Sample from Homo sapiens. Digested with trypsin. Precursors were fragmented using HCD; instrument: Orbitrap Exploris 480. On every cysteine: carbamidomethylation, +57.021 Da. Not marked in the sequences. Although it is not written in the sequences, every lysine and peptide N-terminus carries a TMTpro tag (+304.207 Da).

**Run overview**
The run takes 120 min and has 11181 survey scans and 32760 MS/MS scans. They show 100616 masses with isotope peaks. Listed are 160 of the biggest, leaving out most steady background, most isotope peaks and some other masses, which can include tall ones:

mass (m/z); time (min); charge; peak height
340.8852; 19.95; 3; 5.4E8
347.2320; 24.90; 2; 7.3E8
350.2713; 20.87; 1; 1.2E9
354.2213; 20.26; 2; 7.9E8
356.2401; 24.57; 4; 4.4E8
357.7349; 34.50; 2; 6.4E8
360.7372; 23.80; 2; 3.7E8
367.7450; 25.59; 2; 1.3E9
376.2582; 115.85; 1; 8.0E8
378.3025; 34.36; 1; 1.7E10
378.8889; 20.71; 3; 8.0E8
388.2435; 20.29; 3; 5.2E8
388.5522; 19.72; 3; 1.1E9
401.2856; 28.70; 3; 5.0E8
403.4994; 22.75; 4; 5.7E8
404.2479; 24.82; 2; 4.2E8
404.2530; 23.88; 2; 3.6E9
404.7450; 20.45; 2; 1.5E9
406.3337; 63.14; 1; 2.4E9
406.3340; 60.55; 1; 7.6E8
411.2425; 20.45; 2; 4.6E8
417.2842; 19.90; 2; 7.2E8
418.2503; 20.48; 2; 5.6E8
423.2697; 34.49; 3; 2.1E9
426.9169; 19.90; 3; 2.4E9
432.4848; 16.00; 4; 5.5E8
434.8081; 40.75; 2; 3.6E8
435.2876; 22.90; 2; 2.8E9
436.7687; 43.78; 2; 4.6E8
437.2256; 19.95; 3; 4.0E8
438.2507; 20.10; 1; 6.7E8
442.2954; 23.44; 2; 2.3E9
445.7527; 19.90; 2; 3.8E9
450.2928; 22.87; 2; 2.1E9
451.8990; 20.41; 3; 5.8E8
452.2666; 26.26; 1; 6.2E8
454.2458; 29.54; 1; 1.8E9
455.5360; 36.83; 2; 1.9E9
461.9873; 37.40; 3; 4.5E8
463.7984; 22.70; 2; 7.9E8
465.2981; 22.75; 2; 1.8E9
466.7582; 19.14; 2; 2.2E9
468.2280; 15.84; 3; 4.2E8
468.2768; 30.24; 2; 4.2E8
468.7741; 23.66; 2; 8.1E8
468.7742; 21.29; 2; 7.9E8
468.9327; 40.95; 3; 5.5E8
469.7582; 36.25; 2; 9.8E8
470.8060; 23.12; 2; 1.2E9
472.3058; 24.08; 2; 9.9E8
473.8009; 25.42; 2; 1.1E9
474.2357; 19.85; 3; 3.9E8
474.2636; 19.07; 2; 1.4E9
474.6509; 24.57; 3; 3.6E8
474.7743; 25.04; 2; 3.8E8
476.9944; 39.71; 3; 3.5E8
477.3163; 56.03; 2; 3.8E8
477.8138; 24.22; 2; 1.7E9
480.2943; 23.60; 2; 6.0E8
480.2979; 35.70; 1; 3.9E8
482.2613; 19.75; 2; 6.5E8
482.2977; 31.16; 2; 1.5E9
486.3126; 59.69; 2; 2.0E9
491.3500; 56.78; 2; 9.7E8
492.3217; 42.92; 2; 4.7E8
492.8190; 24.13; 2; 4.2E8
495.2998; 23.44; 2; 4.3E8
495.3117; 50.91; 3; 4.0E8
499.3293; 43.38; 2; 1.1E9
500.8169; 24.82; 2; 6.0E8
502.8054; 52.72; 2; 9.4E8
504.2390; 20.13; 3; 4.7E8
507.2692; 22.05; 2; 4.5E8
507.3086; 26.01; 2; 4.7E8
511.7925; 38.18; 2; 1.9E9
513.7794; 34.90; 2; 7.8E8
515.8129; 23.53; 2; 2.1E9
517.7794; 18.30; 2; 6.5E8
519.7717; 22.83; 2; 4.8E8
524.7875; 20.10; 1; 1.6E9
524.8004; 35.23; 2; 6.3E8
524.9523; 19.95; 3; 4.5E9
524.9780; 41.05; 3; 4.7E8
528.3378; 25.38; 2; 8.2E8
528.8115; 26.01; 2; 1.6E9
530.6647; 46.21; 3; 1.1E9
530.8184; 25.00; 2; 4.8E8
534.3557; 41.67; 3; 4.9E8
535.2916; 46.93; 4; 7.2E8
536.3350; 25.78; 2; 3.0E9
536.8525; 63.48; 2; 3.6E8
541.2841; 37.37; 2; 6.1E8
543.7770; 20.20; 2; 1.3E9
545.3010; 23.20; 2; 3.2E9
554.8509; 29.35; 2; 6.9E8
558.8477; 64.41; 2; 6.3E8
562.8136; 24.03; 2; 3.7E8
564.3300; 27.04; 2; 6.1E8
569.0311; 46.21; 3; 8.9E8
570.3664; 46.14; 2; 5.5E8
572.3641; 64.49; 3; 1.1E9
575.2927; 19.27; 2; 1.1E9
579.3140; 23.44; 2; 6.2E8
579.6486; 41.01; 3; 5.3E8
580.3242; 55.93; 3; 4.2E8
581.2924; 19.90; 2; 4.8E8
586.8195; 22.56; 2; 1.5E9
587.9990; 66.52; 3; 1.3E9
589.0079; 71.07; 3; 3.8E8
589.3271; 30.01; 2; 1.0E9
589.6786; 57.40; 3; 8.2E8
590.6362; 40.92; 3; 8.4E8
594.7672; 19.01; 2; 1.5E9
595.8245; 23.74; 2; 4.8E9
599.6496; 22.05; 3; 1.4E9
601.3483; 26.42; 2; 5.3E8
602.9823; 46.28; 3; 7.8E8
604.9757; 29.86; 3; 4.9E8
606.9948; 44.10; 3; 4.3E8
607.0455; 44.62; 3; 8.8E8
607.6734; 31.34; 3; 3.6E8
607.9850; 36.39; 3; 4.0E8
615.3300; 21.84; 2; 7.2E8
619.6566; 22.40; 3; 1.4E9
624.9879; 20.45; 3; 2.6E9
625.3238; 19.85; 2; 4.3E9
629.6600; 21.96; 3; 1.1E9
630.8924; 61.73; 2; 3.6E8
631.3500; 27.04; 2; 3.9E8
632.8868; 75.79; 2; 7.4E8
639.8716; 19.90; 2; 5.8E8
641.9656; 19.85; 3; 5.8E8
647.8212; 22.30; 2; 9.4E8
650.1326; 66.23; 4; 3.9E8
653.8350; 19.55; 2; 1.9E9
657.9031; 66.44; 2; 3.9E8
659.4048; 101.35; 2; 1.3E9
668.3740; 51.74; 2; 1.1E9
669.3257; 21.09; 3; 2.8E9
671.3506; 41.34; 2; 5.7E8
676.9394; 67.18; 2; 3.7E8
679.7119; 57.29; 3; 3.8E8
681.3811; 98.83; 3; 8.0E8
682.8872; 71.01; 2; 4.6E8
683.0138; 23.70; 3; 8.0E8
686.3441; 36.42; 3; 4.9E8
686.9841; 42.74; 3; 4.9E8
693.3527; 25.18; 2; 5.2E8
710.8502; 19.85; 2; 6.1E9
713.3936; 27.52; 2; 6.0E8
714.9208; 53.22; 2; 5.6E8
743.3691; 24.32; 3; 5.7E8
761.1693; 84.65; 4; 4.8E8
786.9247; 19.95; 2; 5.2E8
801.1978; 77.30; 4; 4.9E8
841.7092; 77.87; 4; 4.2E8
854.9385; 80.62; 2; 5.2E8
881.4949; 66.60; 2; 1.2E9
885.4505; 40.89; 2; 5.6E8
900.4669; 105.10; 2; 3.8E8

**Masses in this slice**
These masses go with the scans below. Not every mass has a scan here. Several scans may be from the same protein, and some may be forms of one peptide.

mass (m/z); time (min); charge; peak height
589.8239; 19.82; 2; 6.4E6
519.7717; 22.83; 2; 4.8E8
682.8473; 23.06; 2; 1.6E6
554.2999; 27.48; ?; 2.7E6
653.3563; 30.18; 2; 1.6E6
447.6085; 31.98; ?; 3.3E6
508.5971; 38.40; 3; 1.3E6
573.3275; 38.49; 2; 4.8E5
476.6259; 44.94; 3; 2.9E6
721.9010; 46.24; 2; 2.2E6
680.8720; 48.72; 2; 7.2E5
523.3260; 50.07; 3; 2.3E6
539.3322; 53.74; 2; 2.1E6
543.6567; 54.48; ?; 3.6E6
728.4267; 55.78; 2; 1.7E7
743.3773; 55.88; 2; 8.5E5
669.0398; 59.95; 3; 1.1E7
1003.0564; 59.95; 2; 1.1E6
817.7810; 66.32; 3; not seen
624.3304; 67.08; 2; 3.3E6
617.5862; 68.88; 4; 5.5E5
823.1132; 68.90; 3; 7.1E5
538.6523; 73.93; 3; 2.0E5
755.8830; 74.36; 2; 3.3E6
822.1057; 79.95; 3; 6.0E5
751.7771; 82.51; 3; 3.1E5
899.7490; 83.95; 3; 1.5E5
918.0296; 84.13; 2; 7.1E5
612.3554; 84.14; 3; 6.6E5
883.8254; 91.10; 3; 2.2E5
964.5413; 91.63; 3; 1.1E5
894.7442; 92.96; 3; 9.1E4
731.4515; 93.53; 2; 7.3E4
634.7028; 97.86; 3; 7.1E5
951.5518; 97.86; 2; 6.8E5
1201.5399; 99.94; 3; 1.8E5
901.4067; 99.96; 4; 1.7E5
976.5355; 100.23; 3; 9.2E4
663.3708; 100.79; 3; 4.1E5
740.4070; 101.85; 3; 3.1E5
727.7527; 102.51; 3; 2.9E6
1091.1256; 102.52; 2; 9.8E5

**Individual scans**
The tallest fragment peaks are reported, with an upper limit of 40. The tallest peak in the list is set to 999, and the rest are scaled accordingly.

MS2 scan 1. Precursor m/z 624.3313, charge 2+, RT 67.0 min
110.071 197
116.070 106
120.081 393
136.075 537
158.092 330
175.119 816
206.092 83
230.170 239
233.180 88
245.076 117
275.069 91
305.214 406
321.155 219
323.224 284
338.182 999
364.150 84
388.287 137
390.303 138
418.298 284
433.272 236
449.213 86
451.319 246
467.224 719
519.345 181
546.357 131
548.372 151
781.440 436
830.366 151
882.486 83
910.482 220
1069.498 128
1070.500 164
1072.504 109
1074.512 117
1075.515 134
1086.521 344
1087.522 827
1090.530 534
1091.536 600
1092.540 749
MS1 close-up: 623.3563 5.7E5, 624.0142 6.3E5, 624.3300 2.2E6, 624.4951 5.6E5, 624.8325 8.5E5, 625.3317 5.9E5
Labelled peaks: 175.119 y1; 338.182 y2; 467.224 y3; 830.366 y6; 418.298 b1; 519.345 b2; 781.440 b4; 910.482 b5; 158.092 y1-NH3; 321.155 y2-NH3; 449.213 y3-H2O; 390.303 a1; 882.486 a5; 245.076 DE internal; 364.150 TFD internal; 120.081 imm F; 136.075 imm Y; 305.214 whole tag
Candidate: LTFDEYR
Estimated confidence: 99%
Runners-up: none

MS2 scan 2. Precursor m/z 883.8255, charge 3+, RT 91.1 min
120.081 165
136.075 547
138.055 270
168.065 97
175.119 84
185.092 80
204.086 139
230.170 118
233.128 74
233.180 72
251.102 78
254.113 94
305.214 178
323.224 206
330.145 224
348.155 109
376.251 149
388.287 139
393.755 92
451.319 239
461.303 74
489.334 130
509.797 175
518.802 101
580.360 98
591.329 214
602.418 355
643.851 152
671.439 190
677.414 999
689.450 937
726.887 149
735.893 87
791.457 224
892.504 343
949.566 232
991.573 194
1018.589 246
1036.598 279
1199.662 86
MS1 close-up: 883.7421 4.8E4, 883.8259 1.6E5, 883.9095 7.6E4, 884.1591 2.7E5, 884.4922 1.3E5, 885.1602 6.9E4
Labelled peaks: 580.360 y2; 677.414 y3; 791.457 y4; 892.504 y5; 991.573 y6; 376.251 b1; 489.334 b2; 602.418 b3; 689.450 b4; 949.566 b6; 1036.598 b7; 1199.662 b8; 671.439 b4-H2O; 1018.589 b7-H2O; 185.092 SP internal; 251.102 YS internal; 330.145 SPY-H2O internal; 348.155 SPY internal; 136.075 imm Y; 305.214 whole tag
Candidate: ALLSPYSYSTTAVVTNPKE
Estimated confidence: 99%
Runners-up: none

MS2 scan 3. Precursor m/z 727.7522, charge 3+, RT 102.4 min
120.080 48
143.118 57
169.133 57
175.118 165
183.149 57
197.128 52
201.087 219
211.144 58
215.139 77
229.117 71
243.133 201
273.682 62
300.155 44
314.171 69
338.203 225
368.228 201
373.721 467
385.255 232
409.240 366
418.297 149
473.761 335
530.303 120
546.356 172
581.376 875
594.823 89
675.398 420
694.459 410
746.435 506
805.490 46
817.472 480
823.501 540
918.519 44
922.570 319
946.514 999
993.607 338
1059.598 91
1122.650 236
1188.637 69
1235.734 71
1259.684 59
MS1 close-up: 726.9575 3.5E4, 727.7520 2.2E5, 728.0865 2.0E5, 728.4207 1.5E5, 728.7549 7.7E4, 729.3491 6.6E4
Labelled peaks: 175.118 y1; 385.255 y3; 581.376 y5; 694.459 y6; 823.501 y7; 922.570 y8; 993.607 y9; 1122.650 y10; 1235.734 y11; 418.297 b1; 546.356 b2; 675.398 b3; 746.435 b4; 817.472 b5; 946.514 b6; 1059.598 b7; 1188.637 b8; 1259.684 b9; 368.228 y3-NH3; 805.490 y7-H2O; 918.519 a6; 169.133 PV-CO internal; 183.149 LP-CO internal; 197.128 PV internal; 201.087 EA internal; 211.144 LP internal; 215.139 EL-CO internal; 229.117 VE internal; 243.133 EL internal; 300.155 EAV internal; 314.171 AEL internal
Candidate: LQEAAELEAVELPVPIR
Estimated confidence: 99%
Runners-up: none

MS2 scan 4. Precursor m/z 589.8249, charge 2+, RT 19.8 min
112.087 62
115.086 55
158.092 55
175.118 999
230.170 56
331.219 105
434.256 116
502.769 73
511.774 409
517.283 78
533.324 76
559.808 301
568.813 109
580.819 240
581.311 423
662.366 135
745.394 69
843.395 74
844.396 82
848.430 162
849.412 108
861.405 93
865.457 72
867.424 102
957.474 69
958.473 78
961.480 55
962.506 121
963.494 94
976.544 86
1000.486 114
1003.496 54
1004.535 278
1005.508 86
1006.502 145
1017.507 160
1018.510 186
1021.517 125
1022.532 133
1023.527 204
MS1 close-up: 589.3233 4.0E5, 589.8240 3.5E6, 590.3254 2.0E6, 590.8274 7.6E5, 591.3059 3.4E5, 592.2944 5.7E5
Labelled peaks: 175.118 y1; 331.219 y2; 517.283 y4; 745.394 y6; 434.256 b1; 533.324 b2; 662.366 b3; 848.430 b5; 1004.535 b6; 502.769 b6²⁺; 158.092 y1-NH3; 580.819 parent-H2O²⁺; 581.311 parent-NH3²⁺; 112.087 imm R-NH3
Candidate: EVEGERR
Estimated confidence: 95%
Runners-up: none

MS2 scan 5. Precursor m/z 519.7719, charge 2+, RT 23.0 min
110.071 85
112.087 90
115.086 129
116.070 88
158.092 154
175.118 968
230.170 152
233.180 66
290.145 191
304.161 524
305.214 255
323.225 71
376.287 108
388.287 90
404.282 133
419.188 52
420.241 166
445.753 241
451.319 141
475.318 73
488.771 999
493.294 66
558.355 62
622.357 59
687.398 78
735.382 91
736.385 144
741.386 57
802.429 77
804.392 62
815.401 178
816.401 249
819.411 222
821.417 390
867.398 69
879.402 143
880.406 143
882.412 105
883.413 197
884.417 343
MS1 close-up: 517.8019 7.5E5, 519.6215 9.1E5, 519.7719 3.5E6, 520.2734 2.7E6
Labelled peaks: no ion series assigned
Candidate: unidentified

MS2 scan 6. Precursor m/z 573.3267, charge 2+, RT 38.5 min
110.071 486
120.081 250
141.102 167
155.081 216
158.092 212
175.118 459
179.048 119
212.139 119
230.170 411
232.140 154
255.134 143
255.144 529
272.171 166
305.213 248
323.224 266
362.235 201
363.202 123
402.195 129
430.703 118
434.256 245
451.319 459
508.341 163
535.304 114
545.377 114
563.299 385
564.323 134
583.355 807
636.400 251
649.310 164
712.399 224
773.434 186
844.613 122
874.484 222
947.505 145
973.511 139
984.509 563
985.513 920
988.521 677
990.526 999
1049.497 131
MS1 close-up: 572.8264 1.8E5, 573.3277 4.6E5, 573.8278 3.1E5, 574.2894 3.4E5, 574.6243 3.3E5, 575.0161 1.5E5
Labelled peaks: 175.118 y1; 272.171 y2; 583.355 y5; 712.399 y6; 434.256 b1; 563.299 b2; 773.434 b4; 874.484 b5; 158.092 y1-NH3; 255.144 y2-NH3; 535.304 a2; 564.323 parent-H2O²⁺; 305.213 whole tag
Candidate: EEPLTPR
Estimated confidence: 95%
Runners-up: none

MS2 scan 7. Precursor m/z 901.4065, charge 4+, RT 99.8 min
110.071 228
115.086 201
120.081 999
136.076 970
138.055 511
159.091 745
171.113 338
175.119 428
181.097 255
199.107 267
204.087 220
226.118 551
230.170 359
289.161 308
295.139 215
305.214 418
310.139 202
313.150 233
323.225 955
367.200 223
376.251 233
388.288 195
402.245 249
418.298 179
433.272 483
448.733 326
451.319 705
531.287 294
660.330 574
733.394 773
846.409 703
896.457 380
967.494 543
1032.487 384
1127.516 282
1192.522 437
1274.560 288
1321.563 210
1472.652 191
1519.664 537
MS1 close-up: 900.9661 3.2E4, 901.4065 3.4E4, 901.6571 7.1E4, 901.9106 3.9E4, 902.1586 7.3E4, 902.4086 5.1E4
Labelled peaks: 175.119 y1; 289.161 y2; 402.245 y3; 531.287 y4; 660.330 y5; 846.409 y6; 1032.487 y7; 1192.522 y8; 1321.563 y9; 1519.664 y11; 433.272 b1; 733.394 b3; 896.457 b4; 967.494 b5; 1127.516 b6; 1274.560 b7; 1472.652 b9; 171.113 LG internal; 181.097 PT-H2O internal; 199.107 PT internal; 226.118 PQ internal; 295.139 PQS-H2O internal; 313.150 PQS internal; 136.076 imm Y; 159.091 imm W; 305.214 whole tag
Candidate: QWNYACM(+15.99)PTPQSLGEPTECWWEEINR
Estimated confidence: 99%
Runners-up: none

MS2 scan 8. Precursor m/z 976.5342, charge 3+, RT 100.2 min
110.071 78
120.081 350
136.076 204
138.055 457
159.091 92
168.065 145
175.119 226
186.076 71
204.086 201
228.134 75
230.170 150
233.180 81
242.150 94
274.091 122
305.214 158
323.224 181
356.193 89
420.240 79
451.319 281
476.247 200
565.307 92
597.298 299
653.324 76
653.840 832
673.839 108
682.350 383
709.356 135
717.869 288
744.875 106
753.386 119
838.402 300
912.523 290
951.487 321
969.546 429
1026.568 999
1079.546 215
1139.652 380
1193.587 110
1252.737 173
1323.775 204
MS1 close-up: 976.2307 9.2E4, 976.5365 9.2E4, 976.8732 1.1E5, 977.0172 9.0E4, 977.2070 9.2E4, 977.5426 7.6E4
Labelled peaks: 175.119 y1; 912.523 y9; 969.546 y10; 1026.568 y11; 1139.652 y12; 1252.737 y13; 1323.775 y14; 653.324 b4; 838.402 b6; 951.487 b7; 1079.546 b8; 1193.587 b9; 228.134 NL internal; 242.150 QL internal; 356.193 LQN internal; 305.214 whole tag
Candidate: GM(+15.99)GSGQLQNLGAAVAILGGPGTVQGVVR
Estimated confidence: 90%
Runners-up: none

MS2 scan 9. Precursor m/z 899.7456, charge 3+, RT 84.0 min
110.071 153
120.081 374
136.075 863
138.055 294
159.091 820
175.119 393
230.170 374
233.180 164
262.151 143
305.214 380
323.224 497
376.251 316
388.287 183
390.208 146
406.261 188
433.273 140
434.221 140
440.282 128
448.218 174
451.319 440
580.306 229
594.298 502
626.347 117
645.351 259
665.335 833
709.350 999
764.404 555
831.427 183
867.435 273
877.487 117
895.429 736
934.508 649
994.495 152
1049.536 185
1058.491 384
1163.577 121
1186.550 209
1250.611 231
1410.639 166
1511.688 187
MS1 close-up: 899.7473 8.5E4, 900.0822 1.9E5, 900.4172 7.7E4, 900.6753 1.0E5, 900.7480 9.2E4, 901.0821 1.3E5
Labelled peaks: 175.119 y1; 262.151 y2; 390.208 y3; 594.298 y5; 665.335 y6; 764.404 y7; 877.487 y8; 934.508 y9; 1049.536 y10; 1163.577 y11; 1250.611 y12; 1410.639 y13; 1511.688 y14; 376.251 b1; 433.273 b2; 580.306 b3; 709.350 b4; 895.429 b5; 1058.491 b6; 1186.550 b7; 645.351 b4-CH4SO; 831.427 b5-CH4SO; 994.495 b6-CH4SO; 867.435 a5; 120.081 imm F; 136.075 imm Y; 159.091 imm W; 305.214 whole tag
Candidate: AGM(+15.99)EWYQTCSNN(+0.98)GLVAGFQSR
Estimated confidence: 99%
Runners-up: none

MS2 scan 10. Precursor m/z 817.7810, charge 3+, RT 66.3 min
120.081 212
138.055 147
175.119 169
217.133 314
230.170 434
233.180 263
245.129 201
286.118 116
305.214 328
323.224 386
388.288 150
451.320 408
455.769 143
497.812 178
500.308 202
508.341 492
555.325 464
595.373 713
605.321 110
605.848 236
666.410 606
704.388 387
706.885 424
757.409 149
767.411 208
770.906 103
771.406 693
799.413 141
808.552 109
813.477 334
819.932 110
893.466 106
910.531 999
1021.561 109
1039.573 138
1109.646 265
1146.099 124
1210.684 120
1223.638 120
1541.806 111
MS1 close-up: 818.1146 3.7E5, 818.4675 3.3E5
Labelled peaks: 451.320 y1; 508.341 y2; 595.373 y3; 666.410 y4; 813.477 y5; 910.531 y6; 455.769 y6²⁺; 1039.573 y7; 808.552 b2; 497.812 b4²⁺; 1109.646 b5; 555.325 b5²⁺; 1210.684 b6; 605.848 b6²⁺; 706.885 b7²⁺; 1541.806 b8; 771.406 b8²⁺; 819.932 b9²⁺; 893.466 b10²⁺; 1021.561 y7-H2O; 1223.638 y8-H2O; 217.133 PF-CO internal; 245.129 PF internal; 120.081 imm F; 305.214 whole tag
Candidate: KAADDTW(+15.99)EPFASGK
Estimated confidence: 90%
Runners-up: none

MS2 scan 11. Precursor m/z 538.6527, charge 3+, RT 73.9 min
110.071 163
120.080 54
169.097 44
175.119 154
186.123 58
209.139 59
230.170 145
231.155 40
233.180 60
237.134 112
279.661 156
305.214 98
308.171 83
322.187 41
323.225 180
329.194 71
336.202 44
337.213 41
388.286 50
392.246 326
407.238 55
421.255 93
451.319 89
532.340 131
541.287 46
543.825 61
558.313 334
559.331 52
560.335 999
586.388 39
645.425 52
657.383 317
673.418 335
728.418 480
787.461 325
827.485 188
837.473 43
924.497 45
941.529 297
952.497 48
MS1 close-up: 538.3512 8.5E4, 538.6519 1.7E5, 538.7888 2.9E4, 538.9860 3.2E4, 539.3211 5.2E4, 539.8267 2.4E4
Labelled peaks: 175.119 y1; 322.187 y2; 421.255 y3; 558.313 y4; 279.661 y4²⁺; 657.383 y5; 329.194 y5²⁺; 728.418 y6; 827.485 y7; 941.529 y8; 392.246 b1; 560.335 b3; 673.418 b4; 787.461 b5; 541.287 y4-NH3; 924.497 y8-NH3; 532.340 a3; 645.425 a4; 169.097 PA internal; 209.139 VH-CO internal; 237.134 VH internal; 308.171 AVH internal; 336.202 VHV internal; 407.238 VAVH internal; 110.071 imm H; 120.080 imm F; 305.214 whole tag
Candidate: SPAINVAVHVFR
Estimated confidence: 99%
Runners-up: none

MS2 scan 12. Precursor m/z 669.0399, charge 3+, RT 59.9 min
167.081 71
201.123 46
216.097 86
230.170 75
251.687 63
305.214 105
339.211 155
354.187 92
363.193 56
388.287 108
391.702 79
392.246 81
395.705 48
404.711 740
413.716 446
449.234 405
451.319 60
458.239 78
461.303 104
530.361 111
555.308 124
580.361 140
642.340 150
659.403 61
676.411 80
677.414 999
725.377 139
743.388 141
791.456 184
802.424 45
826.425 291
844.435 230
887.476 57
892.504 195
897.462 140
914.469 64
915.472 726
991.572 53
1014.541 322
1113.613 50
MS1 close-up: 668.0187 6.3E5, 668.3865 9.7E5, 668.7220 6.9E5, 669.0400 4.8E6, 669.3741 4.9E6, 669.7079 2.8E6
Against scan 2, this peptide measures about 644.36 Da lighter. Shared peaks include scan 2's y2, y3, y4, y5 and y6. Moved by the same mass: scan 2's b7 to 392.246 (b1 here), b8 to 555.308 (b2 here).
Labelled peaks: 580.361 y2; 677.414 y3; 339.211 y3²⁺; 791.456 y4; 892.504 y5; 991.572 y6; 392.246 b1; 555.308 b2; 642.340 b3; 743.388 b4; 844.435 b5; 915.472 b6; 1014.541 b7; 1113.613 b8; 659.403 y3-H2O; 725.377 b4-H2O; 826.425 b5-H2O; 897.462 b6-H2O; 887.476 a6; 201.123 VT internal; 216.097 TN internal; 530.361 PK internal; 305.214 whole tag
Candidate: SYSTTAVVTNPKE
Estimated confidence: 99%
Runners-up: none

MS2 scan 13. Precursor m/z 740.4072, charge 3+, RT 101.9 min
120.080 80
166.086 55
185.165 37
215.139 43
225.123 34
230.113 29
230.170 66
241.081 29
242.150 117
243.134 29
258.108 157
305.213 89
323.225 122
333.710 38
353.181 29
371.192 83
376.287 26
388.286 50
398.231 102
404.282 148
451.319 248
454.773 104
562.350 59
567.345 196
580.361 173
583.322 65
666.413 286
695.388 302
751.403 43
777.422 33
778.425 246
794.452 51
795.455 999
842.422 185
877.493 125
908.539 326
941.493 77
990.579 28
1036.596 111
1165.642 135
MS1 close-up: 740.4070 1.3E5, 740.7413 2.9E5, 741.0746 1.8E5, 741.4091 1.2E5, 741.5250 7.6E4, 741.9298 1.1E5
Labelled peaks: 451.319 y1; 580.361 y2; 695.388 y3; 842.422 y4; 941.493 y5; 404.282 b1; 567.345 b2; 666.413 b3; 795.455 b4; 908.539 b5; 1036.596 b6; 1165.642 b7; 562.350 y2-H2O; 778.425 y4-CH4SO; 877.493 y5-CH4SO; 990.579 y6-CH4SO; 376.287 a1; 215.139 EL-CO internal; 225.123 EL-H2O internal; 230.113 QE-CO internal; 242.150 LQ internal; 243.134 EL internal; 258.108 QE internal; 353.181 ELQ-H2O internal; 371.192 ELQ internal; 305.213 whole tag
Candidate: VYVELQELVM(+15.99)DEK
Estimated confidence: 99%
Runners-up: none

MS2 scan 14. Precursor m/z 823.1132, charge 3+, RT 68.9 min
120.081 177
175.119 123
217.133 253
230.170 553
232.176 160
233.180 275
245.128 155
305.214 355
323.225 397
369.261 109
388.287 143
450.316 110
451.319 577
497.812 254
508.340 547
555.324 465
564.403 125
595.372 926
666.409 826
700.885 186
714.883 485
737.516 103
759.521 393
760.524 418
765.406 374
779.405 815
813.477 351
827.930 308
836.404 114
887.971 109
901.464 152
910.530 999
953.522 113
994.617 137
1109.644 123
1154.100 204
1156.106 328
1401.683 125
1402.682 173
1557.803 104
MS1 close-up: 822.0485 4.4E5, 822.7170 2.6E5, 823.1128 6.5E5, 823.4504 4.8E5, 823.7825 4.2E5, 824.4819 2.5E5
Relative to scan 10, this peptide measures about 16.00 Da heavier. Recurring here: that scan's b5, b5²⁺, y1, y2, y3, y4, y5 and y6. Shifted by that mass, divided by the ion's charge: scan 10's b7²⁺ to 714.883, b8 to 1557.803, b8²⁺ to 779.405, b9²⁺ to 827.930, b10²⁺ to 901.464.
Labelled peaks: 451.319 y1; 508.340 y2; 595.372 y3; 666.409 y4; 813.477 y5; 910.530 y6; 737.516 b1; 369.261 b1²⁺; 994.617 b4; 497.812 b4²⁺; 1109.644 b5; 555.324 b5²⁺; 714.883 b7²⁺; 1557.803 b8; 779.405 b8²⁺; 827.930 b9²⁺; 901.464 b10²⁺; 217.133 PF-CO internal; 245.128 PF internal; 120.081 imm F; 305.214 whole tag
Candidate: KAADDTW(+31.99)EPFASGK
Estimated confidence: 90%
Runners-up: none

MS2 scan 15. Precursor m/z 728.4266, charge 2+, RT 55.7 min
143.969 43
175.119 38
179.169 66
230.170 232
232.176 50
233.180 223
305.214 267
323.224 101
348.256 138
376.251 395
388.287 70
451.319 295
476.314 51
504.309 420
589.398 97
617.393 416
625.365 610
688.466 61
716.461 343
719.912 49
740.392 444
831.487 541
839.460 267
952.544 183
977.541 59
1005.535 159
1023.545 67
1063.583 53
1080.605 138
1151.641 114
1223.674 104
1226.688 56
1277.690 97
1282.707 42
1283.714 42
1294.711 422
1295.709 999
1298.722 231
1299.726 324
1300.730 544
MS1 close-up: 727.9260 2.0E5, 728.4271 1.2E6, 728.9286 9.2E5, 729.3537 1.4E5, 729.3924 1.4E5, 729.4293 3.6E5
Labelled peaks: 451.319 y1; 839.460 y4; 952.544 y5; 1080.605 y6; 376.251 b1; 504.309 b2; 617.393 b3; 1005.535 b6; 1063.583 y6-NH3; 348.256 a1; 476.314 a2; 589.398 a3; 977.541 a6; 719.912 parent-NH3²⁺; 305.214 whole tag
Candidate: AQIQEMK
Estimated confidence: 15%
Runners-up: AQLQEMK 15%
These differ only by I and L, which have the same mass.

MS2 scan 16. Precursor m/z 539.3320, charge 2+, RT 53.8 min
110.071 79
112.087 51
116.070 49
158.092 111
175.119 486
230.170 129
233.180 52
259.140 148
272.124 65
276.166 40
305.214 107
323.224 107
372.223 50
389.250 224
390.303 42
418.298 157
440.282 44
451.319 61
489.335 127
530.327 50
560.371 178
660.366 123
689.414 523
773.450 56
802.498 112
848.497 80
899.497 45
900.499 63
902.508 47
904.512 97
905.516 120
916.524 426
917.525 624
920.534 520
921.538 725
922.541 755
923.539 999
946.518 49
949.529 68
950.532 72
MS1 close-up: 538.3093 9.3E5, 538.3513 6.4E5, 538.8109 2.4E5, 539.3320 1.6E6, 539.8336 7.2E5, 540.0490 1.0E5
Labelled peaks: 175.119 y1; 276.166 y2; 389.250 y3; 660.366 y6; 418.298 b1; 489.335 b2; 560.371 b3; 689.414 b4; 802.498 b5; 158.092 y1-NH3; 259.140 y2-NH3; 372.223 y3-NH3; 390.303 a1; 530.327 parent-H2O²⁺; 272.124 AAE internal; 112.087 imm R-NH3; 305.214 whole tag
Candidate: LAAEITR
Estimated confidence: 99%
Runners-up: none

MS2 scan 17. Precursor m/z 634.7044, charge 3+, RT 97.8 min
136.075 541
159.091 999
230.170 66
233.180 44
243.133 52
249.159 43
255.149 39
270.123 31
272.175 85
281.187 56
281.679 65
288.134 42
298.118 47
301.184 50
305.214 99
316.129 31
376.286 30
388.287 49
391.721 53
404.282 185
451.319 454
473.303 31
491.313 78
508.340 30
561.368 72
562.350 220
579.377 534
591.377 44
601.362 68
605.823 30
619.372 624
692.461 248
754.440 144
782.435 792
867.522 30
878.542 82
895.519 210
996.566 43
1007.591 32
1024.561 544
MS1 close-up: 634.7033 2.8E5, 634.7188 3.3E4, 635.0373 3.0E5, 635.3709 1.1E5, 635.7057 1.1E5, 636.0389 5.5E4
Labelled peaks: 451.319 y1; 579.377 y2; 692.461 y3; 878.542 y4; 1007.591 y5; 404.282 b1; 491.313 b2; 619.372 b3; 782.435 b4; 895.519 b5; 1024.561 b6; 561.368 y2-H2O; 562.350 y2-NH3; 281.679 y2-NH3²⁺; 473.303 b2-H2O; 601.362 b3-H2O; 376.286 a1; 591.377 a3; 754.440 a4; 867.522 a5; 996.566 a6; 243.133 IE internal; 288.134 EW-CO internal; 298.118 EW-H2O internal; 316.129 EW internal; 136.075 imm Y; 159.091 imm W; 305.214 whole tag
Candidate: VSQYIEWLQK
Estimated confidence: 99%
Runners-up: none

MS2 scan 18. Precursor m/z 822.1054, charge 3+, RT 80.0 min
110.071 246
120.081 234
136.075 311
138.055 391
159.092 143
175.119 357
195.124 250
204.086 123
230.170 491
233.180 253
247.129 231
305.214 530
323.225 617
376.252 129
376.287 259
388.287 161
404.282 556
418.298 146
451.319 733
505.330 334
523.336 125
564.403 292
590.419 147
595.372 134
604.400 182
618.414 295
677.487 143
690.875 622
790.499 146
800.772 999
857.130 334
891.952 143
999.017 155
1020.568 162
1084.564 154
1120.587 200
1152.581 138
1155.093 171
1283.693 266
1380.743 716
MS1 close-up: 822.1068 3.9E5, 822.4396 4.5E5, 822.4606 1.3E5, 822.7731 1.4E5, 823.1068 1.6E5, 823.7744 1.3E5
Labelled peaks: no ion series assigned
Candidate: no confident match

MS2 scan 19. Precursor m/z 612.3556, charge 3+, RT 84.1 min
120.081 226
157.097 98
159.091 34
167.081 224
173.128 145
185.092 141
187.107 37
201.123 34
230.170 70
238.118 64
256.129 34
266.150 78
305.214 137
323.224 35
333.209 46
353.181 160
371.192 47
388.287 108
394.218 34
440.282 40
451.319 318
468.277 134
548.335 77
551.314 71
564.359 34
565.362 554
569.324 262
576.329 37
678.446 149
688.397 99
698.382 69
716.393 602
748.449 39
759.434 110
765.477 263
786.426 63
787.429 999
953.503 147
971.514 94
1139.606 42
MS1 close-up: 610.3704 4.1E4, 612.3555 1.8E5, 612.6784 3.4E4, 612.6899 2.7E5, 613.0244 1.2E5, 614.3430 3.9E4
Labelled peaks: 451.319 y1; 565.362 y2; 678.446 y3; 765.477 y4; 468.277 b1; 569.324 b2; 716.393 b3; 787.429 b4; 971.514 b6; 548.335 y2-NH3; 748.449 y4-NH3; 551.314 b2-H2O; 698.382 b3-H2O; 953.503 b6-H2O; 1139.606 b8-H2O; 440.282 a1; 688.397 a3; 759.434 a4; 157.097 PS-CO internal; 167.081 PS-H2O internal; 173.128 SL-CO internal; 185.092 PS internal; 187.107 SV internal; 201.123 SL internal; 238.118 APS-H2O internal; 256.129 APS internal; 371.192 PSVS internal; 120.081 imm F; 305.214 whole tag
Candidate: YTFAPSVSLNK
Estimated confidence: 99%
Runners-up: none

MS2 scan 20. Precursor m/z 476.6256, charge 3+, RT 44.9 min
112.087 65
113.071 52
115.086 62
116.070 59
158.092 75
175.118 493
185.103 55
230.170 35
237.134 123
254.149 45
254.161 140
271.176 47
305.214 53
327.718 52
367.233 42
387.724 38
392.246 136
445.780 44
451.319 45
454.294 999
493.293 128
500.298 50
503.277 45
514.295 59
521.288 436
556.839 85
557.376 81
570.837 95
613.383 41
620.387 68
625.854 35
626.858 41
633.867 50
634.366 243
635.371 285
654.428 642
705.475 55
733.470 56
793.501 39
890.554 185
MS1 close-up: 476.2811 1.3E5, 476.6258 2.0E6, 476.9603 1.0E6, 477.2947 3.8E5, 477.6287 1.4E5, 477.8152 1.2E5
Labelled peaks: 175.118 y1; 557.376 y5; 654.428 y6; 327.718 y6²⁺; 454.294 y8²⁺; 392.246 b1; 521.288 b2; 387.724 b4²⁺; 514.295 b7²⁺; 570.837 b8²⁺; 158.092 y1-NH3; 271.176 y2-NH3; 793.501 y7-NH3; 890.554 y8-NH3; 445.780 y8-NH3²⁺; 503.277 b2-H2O; 493.293 a2; 254.149 PGV internal; 254.161 PR internal; 367.233 PGVL internal; 620.387 PRPGVL internal; 112.087 imm R-NH3; 305.214 whole tag
Candidate: SEPRPGVLLR
Estimated confidence: 99%
Runners-up: none

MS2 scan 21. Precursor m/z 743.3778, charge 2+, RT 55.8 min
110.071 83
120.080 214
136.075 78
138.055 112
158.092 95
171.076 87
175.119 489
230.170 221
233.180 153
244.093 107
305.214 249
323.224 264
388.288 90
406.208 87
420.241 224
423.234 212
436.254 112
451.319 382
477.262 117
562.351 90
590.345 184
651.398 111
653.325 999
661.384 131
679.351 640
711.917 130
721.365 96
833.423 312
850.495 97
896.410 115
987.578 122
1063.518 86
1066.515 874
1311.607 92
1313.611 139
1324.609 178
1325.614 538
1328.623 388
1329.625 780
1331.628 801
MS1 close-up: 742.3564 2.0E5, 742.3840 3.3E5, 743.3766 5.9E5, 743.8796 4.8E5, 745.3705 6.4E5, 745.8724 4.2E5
Labelled peaks: 175.119 y1; 423.234 y3; 653.325 y5; 896.410 y8; 1066.515 y10; 420.241 b1; 477.262 b2; 590.345 b3; 661.384 b4; 833.423 b6; 1063.518 b8; 158.092 y1-NH3; 406.208 y3-NH3; 562.351 a3; 244.093 AGD internal; 120.080 imm F; 305.214 whole tag
Candidate: N(+0.98)GLAGDTETFR
Estimated confidence: 99%
Runners-up: none

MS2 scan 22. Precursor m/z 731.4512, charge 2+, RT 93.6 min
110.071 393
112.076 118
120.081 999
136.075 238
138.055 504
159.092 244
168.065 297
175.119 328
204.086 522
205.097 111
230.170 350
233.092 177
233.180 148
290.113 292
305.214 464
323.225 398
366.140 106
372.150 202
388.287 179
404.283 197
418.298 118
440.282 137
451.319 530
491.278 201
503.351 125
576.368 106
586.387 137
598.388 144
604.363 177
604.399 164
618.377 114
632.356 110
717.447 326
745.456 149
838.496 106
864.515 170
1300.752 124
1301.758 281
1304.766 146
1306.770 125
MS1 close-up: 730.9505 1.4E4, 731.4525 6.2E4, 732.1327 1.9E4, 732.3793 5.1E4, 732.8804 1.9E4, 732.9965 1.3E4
Labelled peaks: 451.319 y1; 598.388 y2; 745.456 y3; 491.278 b2; 604.363 b3; 717.447 b4; 864.515 b5; 576.368 a3; 120.081 imm F; 305.214 whole tag
Candidate: GEILFFK
Estimated confidence: 95%
Runners-up: none

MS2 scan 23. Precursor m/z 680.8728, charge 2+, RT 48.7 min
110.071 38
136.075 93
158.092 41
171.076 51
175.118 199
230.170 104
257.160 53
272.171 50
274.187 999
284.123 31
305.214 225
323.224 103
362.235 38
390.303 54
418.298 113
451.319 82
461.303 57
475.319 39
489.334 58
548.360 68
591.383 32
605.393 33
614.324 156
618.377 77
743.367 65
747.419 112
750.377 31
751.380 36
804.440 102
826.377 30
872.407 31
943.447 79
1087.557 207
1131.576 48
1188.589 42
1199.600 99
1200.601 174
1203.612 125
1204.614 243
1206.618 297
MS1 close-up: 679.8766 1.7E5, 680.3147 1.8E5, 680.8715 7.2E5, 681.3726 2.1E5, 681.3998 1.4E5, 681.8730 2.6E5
Labelled peaks: 175.118 y1; 274.187 y2; 614.324 y6; 743.367 y7; 872.407 y8; 943.447 y9; 418.298 b1; 489.334 b2; 618.377 b3; 747.419 b4; 804.440 b5; 1087.557 b8; 158.092 y1-NH3; 257.160 y2-NH3; 390.303 a1; 284.123 EGP internal; 305.214 whole tag
Candidate: LAEEGPADVR
Estimated confidence: 99%
Runners-up: none

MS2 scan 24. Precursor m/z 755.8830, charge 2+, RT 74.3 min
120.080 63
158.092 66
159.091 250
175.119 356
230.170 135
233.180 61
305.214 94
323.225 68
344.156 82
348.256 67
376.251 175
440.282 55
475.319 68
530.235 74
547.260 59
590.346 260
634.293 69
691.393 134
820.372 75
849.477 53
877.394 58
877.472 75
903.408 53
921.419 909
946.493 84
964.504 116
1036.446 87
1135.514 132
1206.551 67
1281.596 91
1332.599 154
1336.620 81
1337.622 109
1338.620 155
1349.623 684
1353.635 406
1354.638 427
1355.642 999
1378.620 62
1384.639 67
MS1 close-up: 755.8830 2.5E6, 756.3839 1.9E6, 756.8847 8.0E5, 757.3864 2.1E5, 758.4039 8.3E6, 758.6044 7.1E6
Labelled peaks: 175.119 y1; 547.260 y4; 634.293 y5; 820.372 y6; 921.419 y7; 1036.446 y8; 1135.514 y9; 376.251 b1; 475.319 b2; 590.346 b3; 691.393 b4; 877.472 b5; 964.504 b6; 158.092 y1-NH3; 344.156 y3-NH3; 530.235 y4-NH3; 903.408 y7-H2O; 946.493 b6-H2O; 348.256 a1; 849.477 a5; 159.091 imm W; 305.214 whole tag
Candidate: AVDTWSWGER
Estimated confidence: 99%
Runners-up: none

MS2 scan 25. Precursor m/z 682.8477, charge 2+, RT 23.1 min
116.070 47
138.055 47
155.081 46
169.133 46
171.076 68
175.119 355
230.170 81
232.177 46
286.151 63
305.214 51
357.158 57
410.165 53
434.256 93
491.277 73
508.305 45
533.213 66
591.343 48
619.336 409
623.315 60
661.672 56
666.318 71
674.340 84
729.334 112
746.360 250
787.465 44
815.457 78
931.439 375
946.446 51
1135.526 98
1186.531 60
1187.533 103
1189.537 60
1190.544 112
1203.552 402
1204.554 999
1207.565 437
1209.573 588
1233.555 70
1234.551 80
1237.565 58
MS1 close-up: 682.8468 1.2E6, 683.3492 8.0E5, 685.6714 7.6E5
Labelled peaks: 175.119 y1; 746.360 y6; 931.439 y8; 434.256 b1; 491.277 b2; 619.336 b3; 815.457 b5; 286.151 y2-NH3; 533.213 y4-NH3; 729.334 y6-NH3; 591.343 a3; 787.465 a5; 674.340 parent-NH3²⁺; 357.158 PVC internal; 305.214 whole tag
Candidate: EGQPVCSQR
Estimated confidence: 95%
Runners-up: none

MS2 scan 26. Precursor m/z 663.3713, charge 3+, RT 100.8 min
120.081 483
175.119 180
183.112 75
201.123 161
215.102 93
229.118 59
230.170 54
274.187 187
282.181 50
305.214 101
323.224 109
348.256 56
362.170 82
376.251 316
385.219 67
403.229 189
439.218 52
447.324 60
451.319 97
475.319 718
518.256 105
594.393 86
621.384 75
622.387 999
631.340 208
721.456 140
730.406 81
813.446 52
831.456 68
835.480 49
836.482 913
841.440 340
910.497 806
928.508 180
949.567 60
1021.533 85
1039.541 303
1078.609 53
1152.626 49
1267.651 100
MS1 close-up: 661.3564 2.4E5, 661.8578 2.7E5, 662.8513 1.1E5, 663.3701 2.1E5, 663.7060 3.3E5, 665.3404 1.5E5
Labelled peaks: 175.119 y1; 274.187 y2; 403.229 y3; 518.256 y4; 631.340 y5; 730.406 y6; 813.446 y7; 910.497 y8; 1039.541 y9; 1152.626 y10; 1267.651 y11; 376.251 b1; 475.319 b2; 622.387 b3; 721.456 b4; 836.482 b5; 949.567 b6; 1078.609 b7; 385.219 y3-H2O; 1021.533 y9-H2O; 348.256 a1; 447.324 a2; 594.393 a3; 183.112 T(-18.01)V internal; 201.123 DL-CO internal; 215.102 VD internal; 229.118 DL internal; 362.170 FVD internal; 120.081 imm F; 305.214 whole tag
Candidate: AVFVDLEPT(-18.01)VIDEVR
Estimated confidence: 80%
Runners-up: AVFVDLE(-18.01)PTVIDEVR 5%
The site of the modification is ambiguous.

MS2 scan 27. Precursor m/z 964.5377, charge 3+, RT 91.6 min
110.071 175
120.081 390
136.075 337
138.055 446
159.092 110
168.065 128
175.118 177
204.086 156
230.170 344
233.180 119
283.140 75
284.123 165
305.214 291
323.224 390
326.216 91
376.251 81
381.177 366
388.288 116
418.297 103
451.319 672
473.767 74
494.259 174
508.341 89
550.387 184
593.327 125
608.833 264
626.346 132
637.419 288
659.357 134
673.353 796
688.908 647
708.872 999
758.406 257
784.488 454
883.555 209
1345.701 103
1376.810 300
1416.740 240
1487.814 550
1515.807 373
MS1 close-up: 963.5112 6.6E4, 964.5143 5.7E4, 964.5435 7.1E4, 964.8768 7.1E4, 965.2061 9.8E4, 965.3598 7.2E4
Labelled peaks: 451.319 y1; 550.387 y2; 637.419 y3; 784.488 y4; 883.555 y5; 1376.810 y10; 688.908 y10²⁺; 473.767 b5²⁺; 608.833 b8²⁺; 1345.701 b9; 673.353 b9²⁺; 1416.740 b10; 708.872 b10²⁺; 1515.807 b11; 758.406 b11²⁺; 1487.814 a11; 284.123 PAD internal; 381.177 PPAD internal; 494.259 PPADI internal; 593.327 PPADIV internal; 120.081 imm F; 305.214 whole tag
Candidate: RDQLEAAQEAVPPADIVFSVK
Estimated confidence: 99%
Runners-up: none

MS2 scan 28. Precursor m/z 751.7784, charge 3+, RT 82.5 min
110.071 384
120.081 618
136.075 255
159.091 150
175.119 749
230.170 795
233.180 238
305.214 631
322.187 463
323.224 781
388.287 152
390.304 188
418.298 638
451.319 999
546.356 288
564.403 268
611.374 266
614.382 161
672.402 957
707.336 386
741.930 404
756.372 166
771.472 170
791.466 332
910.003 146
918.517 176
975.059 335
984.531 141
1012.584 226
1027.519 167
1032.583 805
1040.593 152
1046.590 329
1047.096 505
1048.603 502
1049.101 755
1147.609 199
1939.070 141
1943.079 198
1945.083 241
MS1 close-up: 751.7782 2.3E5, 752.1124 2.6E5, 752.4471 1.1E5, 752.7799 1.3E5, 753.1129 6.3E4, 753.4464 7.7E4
Labelled peaks: no ion series assigned
Candidate: not identified

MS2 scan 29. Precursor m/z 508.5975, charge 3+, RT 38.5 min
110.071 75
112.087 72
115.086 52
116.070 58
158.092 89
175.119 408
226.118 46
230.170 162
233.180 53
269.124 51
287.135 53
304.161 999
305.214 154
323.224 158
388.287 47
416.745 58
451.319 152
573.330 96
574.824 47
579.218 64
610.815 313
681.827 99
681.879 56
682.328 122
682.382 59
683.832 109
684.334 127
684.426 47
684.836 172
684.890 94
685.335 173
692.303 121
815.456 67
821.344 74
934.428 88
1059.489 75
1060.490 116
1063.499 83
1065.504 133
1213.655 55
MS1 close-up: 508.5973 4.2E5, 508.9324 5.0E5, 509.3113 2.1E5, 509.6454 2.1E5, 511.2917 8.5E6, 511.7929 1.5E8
Labelled peaks: 175.119 y1; 304.161 y2; 579.218 y4; 692.303 y5; 821.344 y6; 934.428 y7; 416.745 b4²⁺; 610.815 b7²⁺; 158.092 y1-NH3; 287.135 y2-NH3; 573.330 b2-NH3; 815.456 b4-NH3; 112.087 imm R-NH3; 305.214 whole tag
Candidate: ERLELCDER
Estimated confidence: 99%
Runners-up: none

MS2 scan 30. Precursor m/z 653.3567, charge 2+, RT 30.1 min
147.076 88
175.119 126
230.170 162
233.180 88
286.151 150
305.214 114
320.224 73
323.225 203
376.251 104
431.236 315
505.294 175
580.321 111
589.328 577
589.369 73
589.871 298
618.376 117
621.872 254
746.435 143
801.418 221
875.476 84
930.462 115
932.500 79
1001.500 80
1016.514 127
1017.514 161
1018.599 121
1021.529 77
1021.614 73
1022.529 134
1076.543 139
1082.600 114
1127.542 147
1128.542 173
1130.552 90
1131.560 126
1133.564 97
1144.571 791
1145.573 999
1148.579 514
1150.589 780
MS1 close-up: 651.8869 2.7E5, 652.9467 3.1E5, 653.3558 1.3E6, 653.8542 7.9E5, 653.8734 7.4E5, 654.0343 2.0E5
Labelled peaks: 175.119 y1; 801.418 y6; 505.294 b2; 618.376 b3; 746.435 b4; 286.151 y2-NH3; 305.214 whole tag
Candidate: EALQQEQR
Estimated confidence: 50%
Runners-up: AELQQEQR 35%; EALQEQQR 5%
The order of two neighbouring residues is in doubt.

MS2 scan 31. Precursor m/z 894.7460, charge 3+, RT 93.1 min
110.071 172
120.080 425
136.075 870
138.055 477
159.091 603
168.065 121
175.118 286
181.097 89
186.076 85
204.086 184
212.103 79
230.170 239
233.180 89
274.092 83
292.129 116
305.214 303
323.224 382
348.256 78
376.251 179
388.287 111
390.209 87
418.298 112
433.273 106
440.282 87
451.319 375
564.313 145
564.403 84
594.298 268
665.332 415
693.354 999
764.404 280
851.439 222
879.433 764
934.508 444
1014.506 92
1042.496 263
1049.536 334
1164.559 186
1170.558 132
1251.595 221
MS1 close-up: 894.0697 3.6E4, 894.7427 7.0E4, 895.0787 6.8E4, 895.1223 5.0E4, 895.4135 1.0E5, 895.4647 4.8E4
Relative to scan 9, the neutral mass is about 15.00 Da lighter. Shared peaks include scan 9's b2, y1, y3, y5, y6, y7, y9 and y10.
Labelled peaks: 175.118 y1; 390.209 y3; 594.298 y5; 665.332 y6; 764.404 y7; 934.508 y9; 1049.536 y10; 1164.559 y11; 1251.595 y12; 376.251 b1; 433.273 b2; 564.313 b3; 693.354 b4; 879.433 b5; 1042.496 b6; 1170.558 b7; 348.256 a1; 851.439 a5; 1014.506 a6; 292.129 YQ internal; 120.080 imm F; 136.075 imm Y; 159.091 imm W; 305.214 whole tag
Candidate: AGMEWYQTCSN(+0.98)N(+0.98)GLVAGFQSR
Estimated confidence: 99%
Runners-up: none

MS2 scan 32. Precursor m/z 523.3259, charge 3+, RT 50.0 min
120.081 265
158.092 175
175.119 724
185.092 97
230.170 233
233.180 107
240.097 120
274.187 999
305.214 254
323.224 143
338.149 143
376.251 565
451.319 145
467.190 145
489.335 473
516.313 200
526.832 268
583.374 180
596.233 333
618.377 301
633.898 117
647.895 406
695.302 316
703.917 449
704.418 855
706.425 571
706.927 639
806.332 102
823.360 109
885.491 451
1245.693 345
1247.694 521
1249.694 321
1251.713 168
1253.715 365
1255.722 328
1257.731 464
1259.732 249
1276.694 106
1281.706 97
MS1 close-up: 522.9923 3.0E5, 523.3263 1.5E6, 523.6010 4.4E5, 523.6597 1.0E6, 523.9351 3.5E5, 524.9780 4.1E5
Labelled peaks: 175.119 y1; 274.187 y2; 516.313 y4; 526.832 b4²⁺; 583.374 b5²⁺; 647.895 b6²⁺; 158.092 y1-NH3; 305.214 whole tag
Candidate: SKVELEVR
Estimated confidence: 98%
Runners-up: none

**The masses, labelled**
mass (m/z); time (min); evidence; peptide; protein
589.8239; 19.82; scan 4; EVEGERR; TPM3 (or a close relative)
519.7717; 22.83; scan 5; unknown; -
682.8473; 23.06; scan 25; EGQPVCSQR; ITGB3
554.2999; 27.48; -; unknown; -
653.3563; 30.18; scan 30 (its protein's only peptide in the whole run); EALQQEQR (only a guess); TRAF3IP1 (or a close relative), if the peptide is right (rests on one peptide)
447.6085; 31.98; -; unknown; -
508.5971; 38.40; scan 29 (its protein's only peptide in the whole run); ERLELCDER; UQCRH (rests on one peptide)
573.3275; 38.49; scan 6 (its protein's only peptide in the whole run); EEPLTPR; INPPL1 (rests on one peptide)
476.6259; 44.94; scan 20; SEPRPGVLLR; F7
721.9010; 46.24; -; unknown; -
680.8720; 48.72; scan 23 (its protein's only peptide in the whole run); LAEEGPADVR; PCDH7 (rests on one peptide)
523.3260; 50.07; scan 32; SKVELEVR; ITGB3
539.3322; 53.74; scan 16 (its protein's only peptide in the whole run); LAAEITR; MPRIP (rests on one peptide)
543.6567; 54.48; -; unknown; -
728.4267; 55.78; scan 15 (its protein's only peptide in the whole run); AQIQEMK (only a guess); CCDC136 (or a close relative), if the peptide is right (rests on one peptide)
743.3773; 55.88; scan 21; N(+0.98)GLAGDTETFR; CSPG4
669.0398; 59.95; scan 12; SYSTTAVVTNPKE; TTR
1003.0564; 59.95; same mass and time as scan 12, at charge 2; SYSTTAVVTNPKE; TTR
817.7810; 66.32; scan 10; KAADDTW(+15.99)EPFASGK; TTR
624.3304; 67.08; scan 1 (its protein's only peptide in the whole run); LTFDEYR; ANXA3 (rests on one peptide)
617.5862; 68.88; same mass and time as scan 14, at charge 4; KAADDTW(+31.99)EPFASGK; TTR
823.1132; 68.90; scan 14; KAADDTW(+31.99)EPFASGK; TTR
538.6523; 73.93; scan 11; SPAINVAVHVFR; TTR
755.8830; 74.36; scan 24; AVDTWSWGER; LGALS3BP
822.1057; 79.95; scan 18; unknown; -
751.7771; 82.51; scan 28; unknown; -
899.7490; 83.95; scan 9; AGM(+15.99)EWYQTCSNN(+0.98)GLVAGFQSR; DPT
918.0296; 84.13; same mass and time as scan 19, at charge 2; YTFAPSVSLNK; PDLIM7
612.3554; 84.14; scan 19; YTFAPSVSLNK; PDLIM7
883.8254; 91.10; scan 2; ALLSPYSYSTTAVVTNPKE; TTR
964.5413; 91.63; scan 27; RDQLEAAQEAVPPADIVFSVK; CSPG4
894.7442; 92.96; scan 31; AGMEWYQTCSN(+0.98)N(+0.98)GLVAGFQSR; DPT
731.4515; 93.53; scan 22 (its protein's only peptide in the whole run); GEILFFK; MMP8 (rests on one peptide)
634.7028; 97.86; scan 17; VSQYIEWLQK; F7
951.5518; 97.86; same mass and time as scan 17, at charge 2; VSQYIEWLQK; F7
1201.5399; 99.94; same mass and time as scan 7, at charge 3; QWNYACM(+15.99)PTPQSLGEPTECWWEEINR; DPT
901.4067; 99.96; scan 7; QWNYACM(+15.99)PTPQSLGEPTECWWEEINR; DPT
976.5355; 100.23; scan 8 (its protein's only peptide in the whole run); GM(+15.99)GSGQLQNLGAAVAILGGPGTVQGVVR; CCS (rests on one peptide)
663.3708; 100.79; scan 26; AVFVDLEPT(-18.01)VIDEVR (site uncertain); TUBA1A (or a close relative)
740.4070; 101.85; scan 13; VYVELQELVM(+15.99)DEK; SLC4A1
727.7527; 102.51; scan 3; LQEAAELEAVELPVPIR; SLC4A1
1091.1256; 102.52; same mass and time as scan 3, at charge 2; LQEAAELEAVELPVPIR; SLC4A1

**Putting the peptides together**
- Scans 2, 10, 11, 12 and 14: 4 peptides of Transthyretin (TTR, P02766). These scans cover residues 43-68 and 129-147 of its 147 residues.
- Scans 3 and 13: 2 peptides of Band 3 anion transport protein (SLC4A1, P02730). These scans cover residues 57-69 and 247-263 of its 911 residues.
- Scans 7, 9 and 31: 2 peptides of Dermatopontin (DPT, Q07507). These scans cover residues 72-118 of its 201 residues.
- Scans 17 and 20: 2 peptides of Coagulation factor VII (F7, P08709). These scans cover residues 440-449 and 453-462 of its 466 residues.
- Scans 21 and 27: 2 peptides of Chondroitin sulfate proteoglycan 4 (CSPG4, Q6UVK1). These scans cover residues 1259-1279 and 2266-2276 of its 2322 residues.
- Scans 25 and 32: 2 peptides of Integrin beta-3 (ITGB3, P05106). These scans cover residues 379-386 and 516-524 of its 788 residues.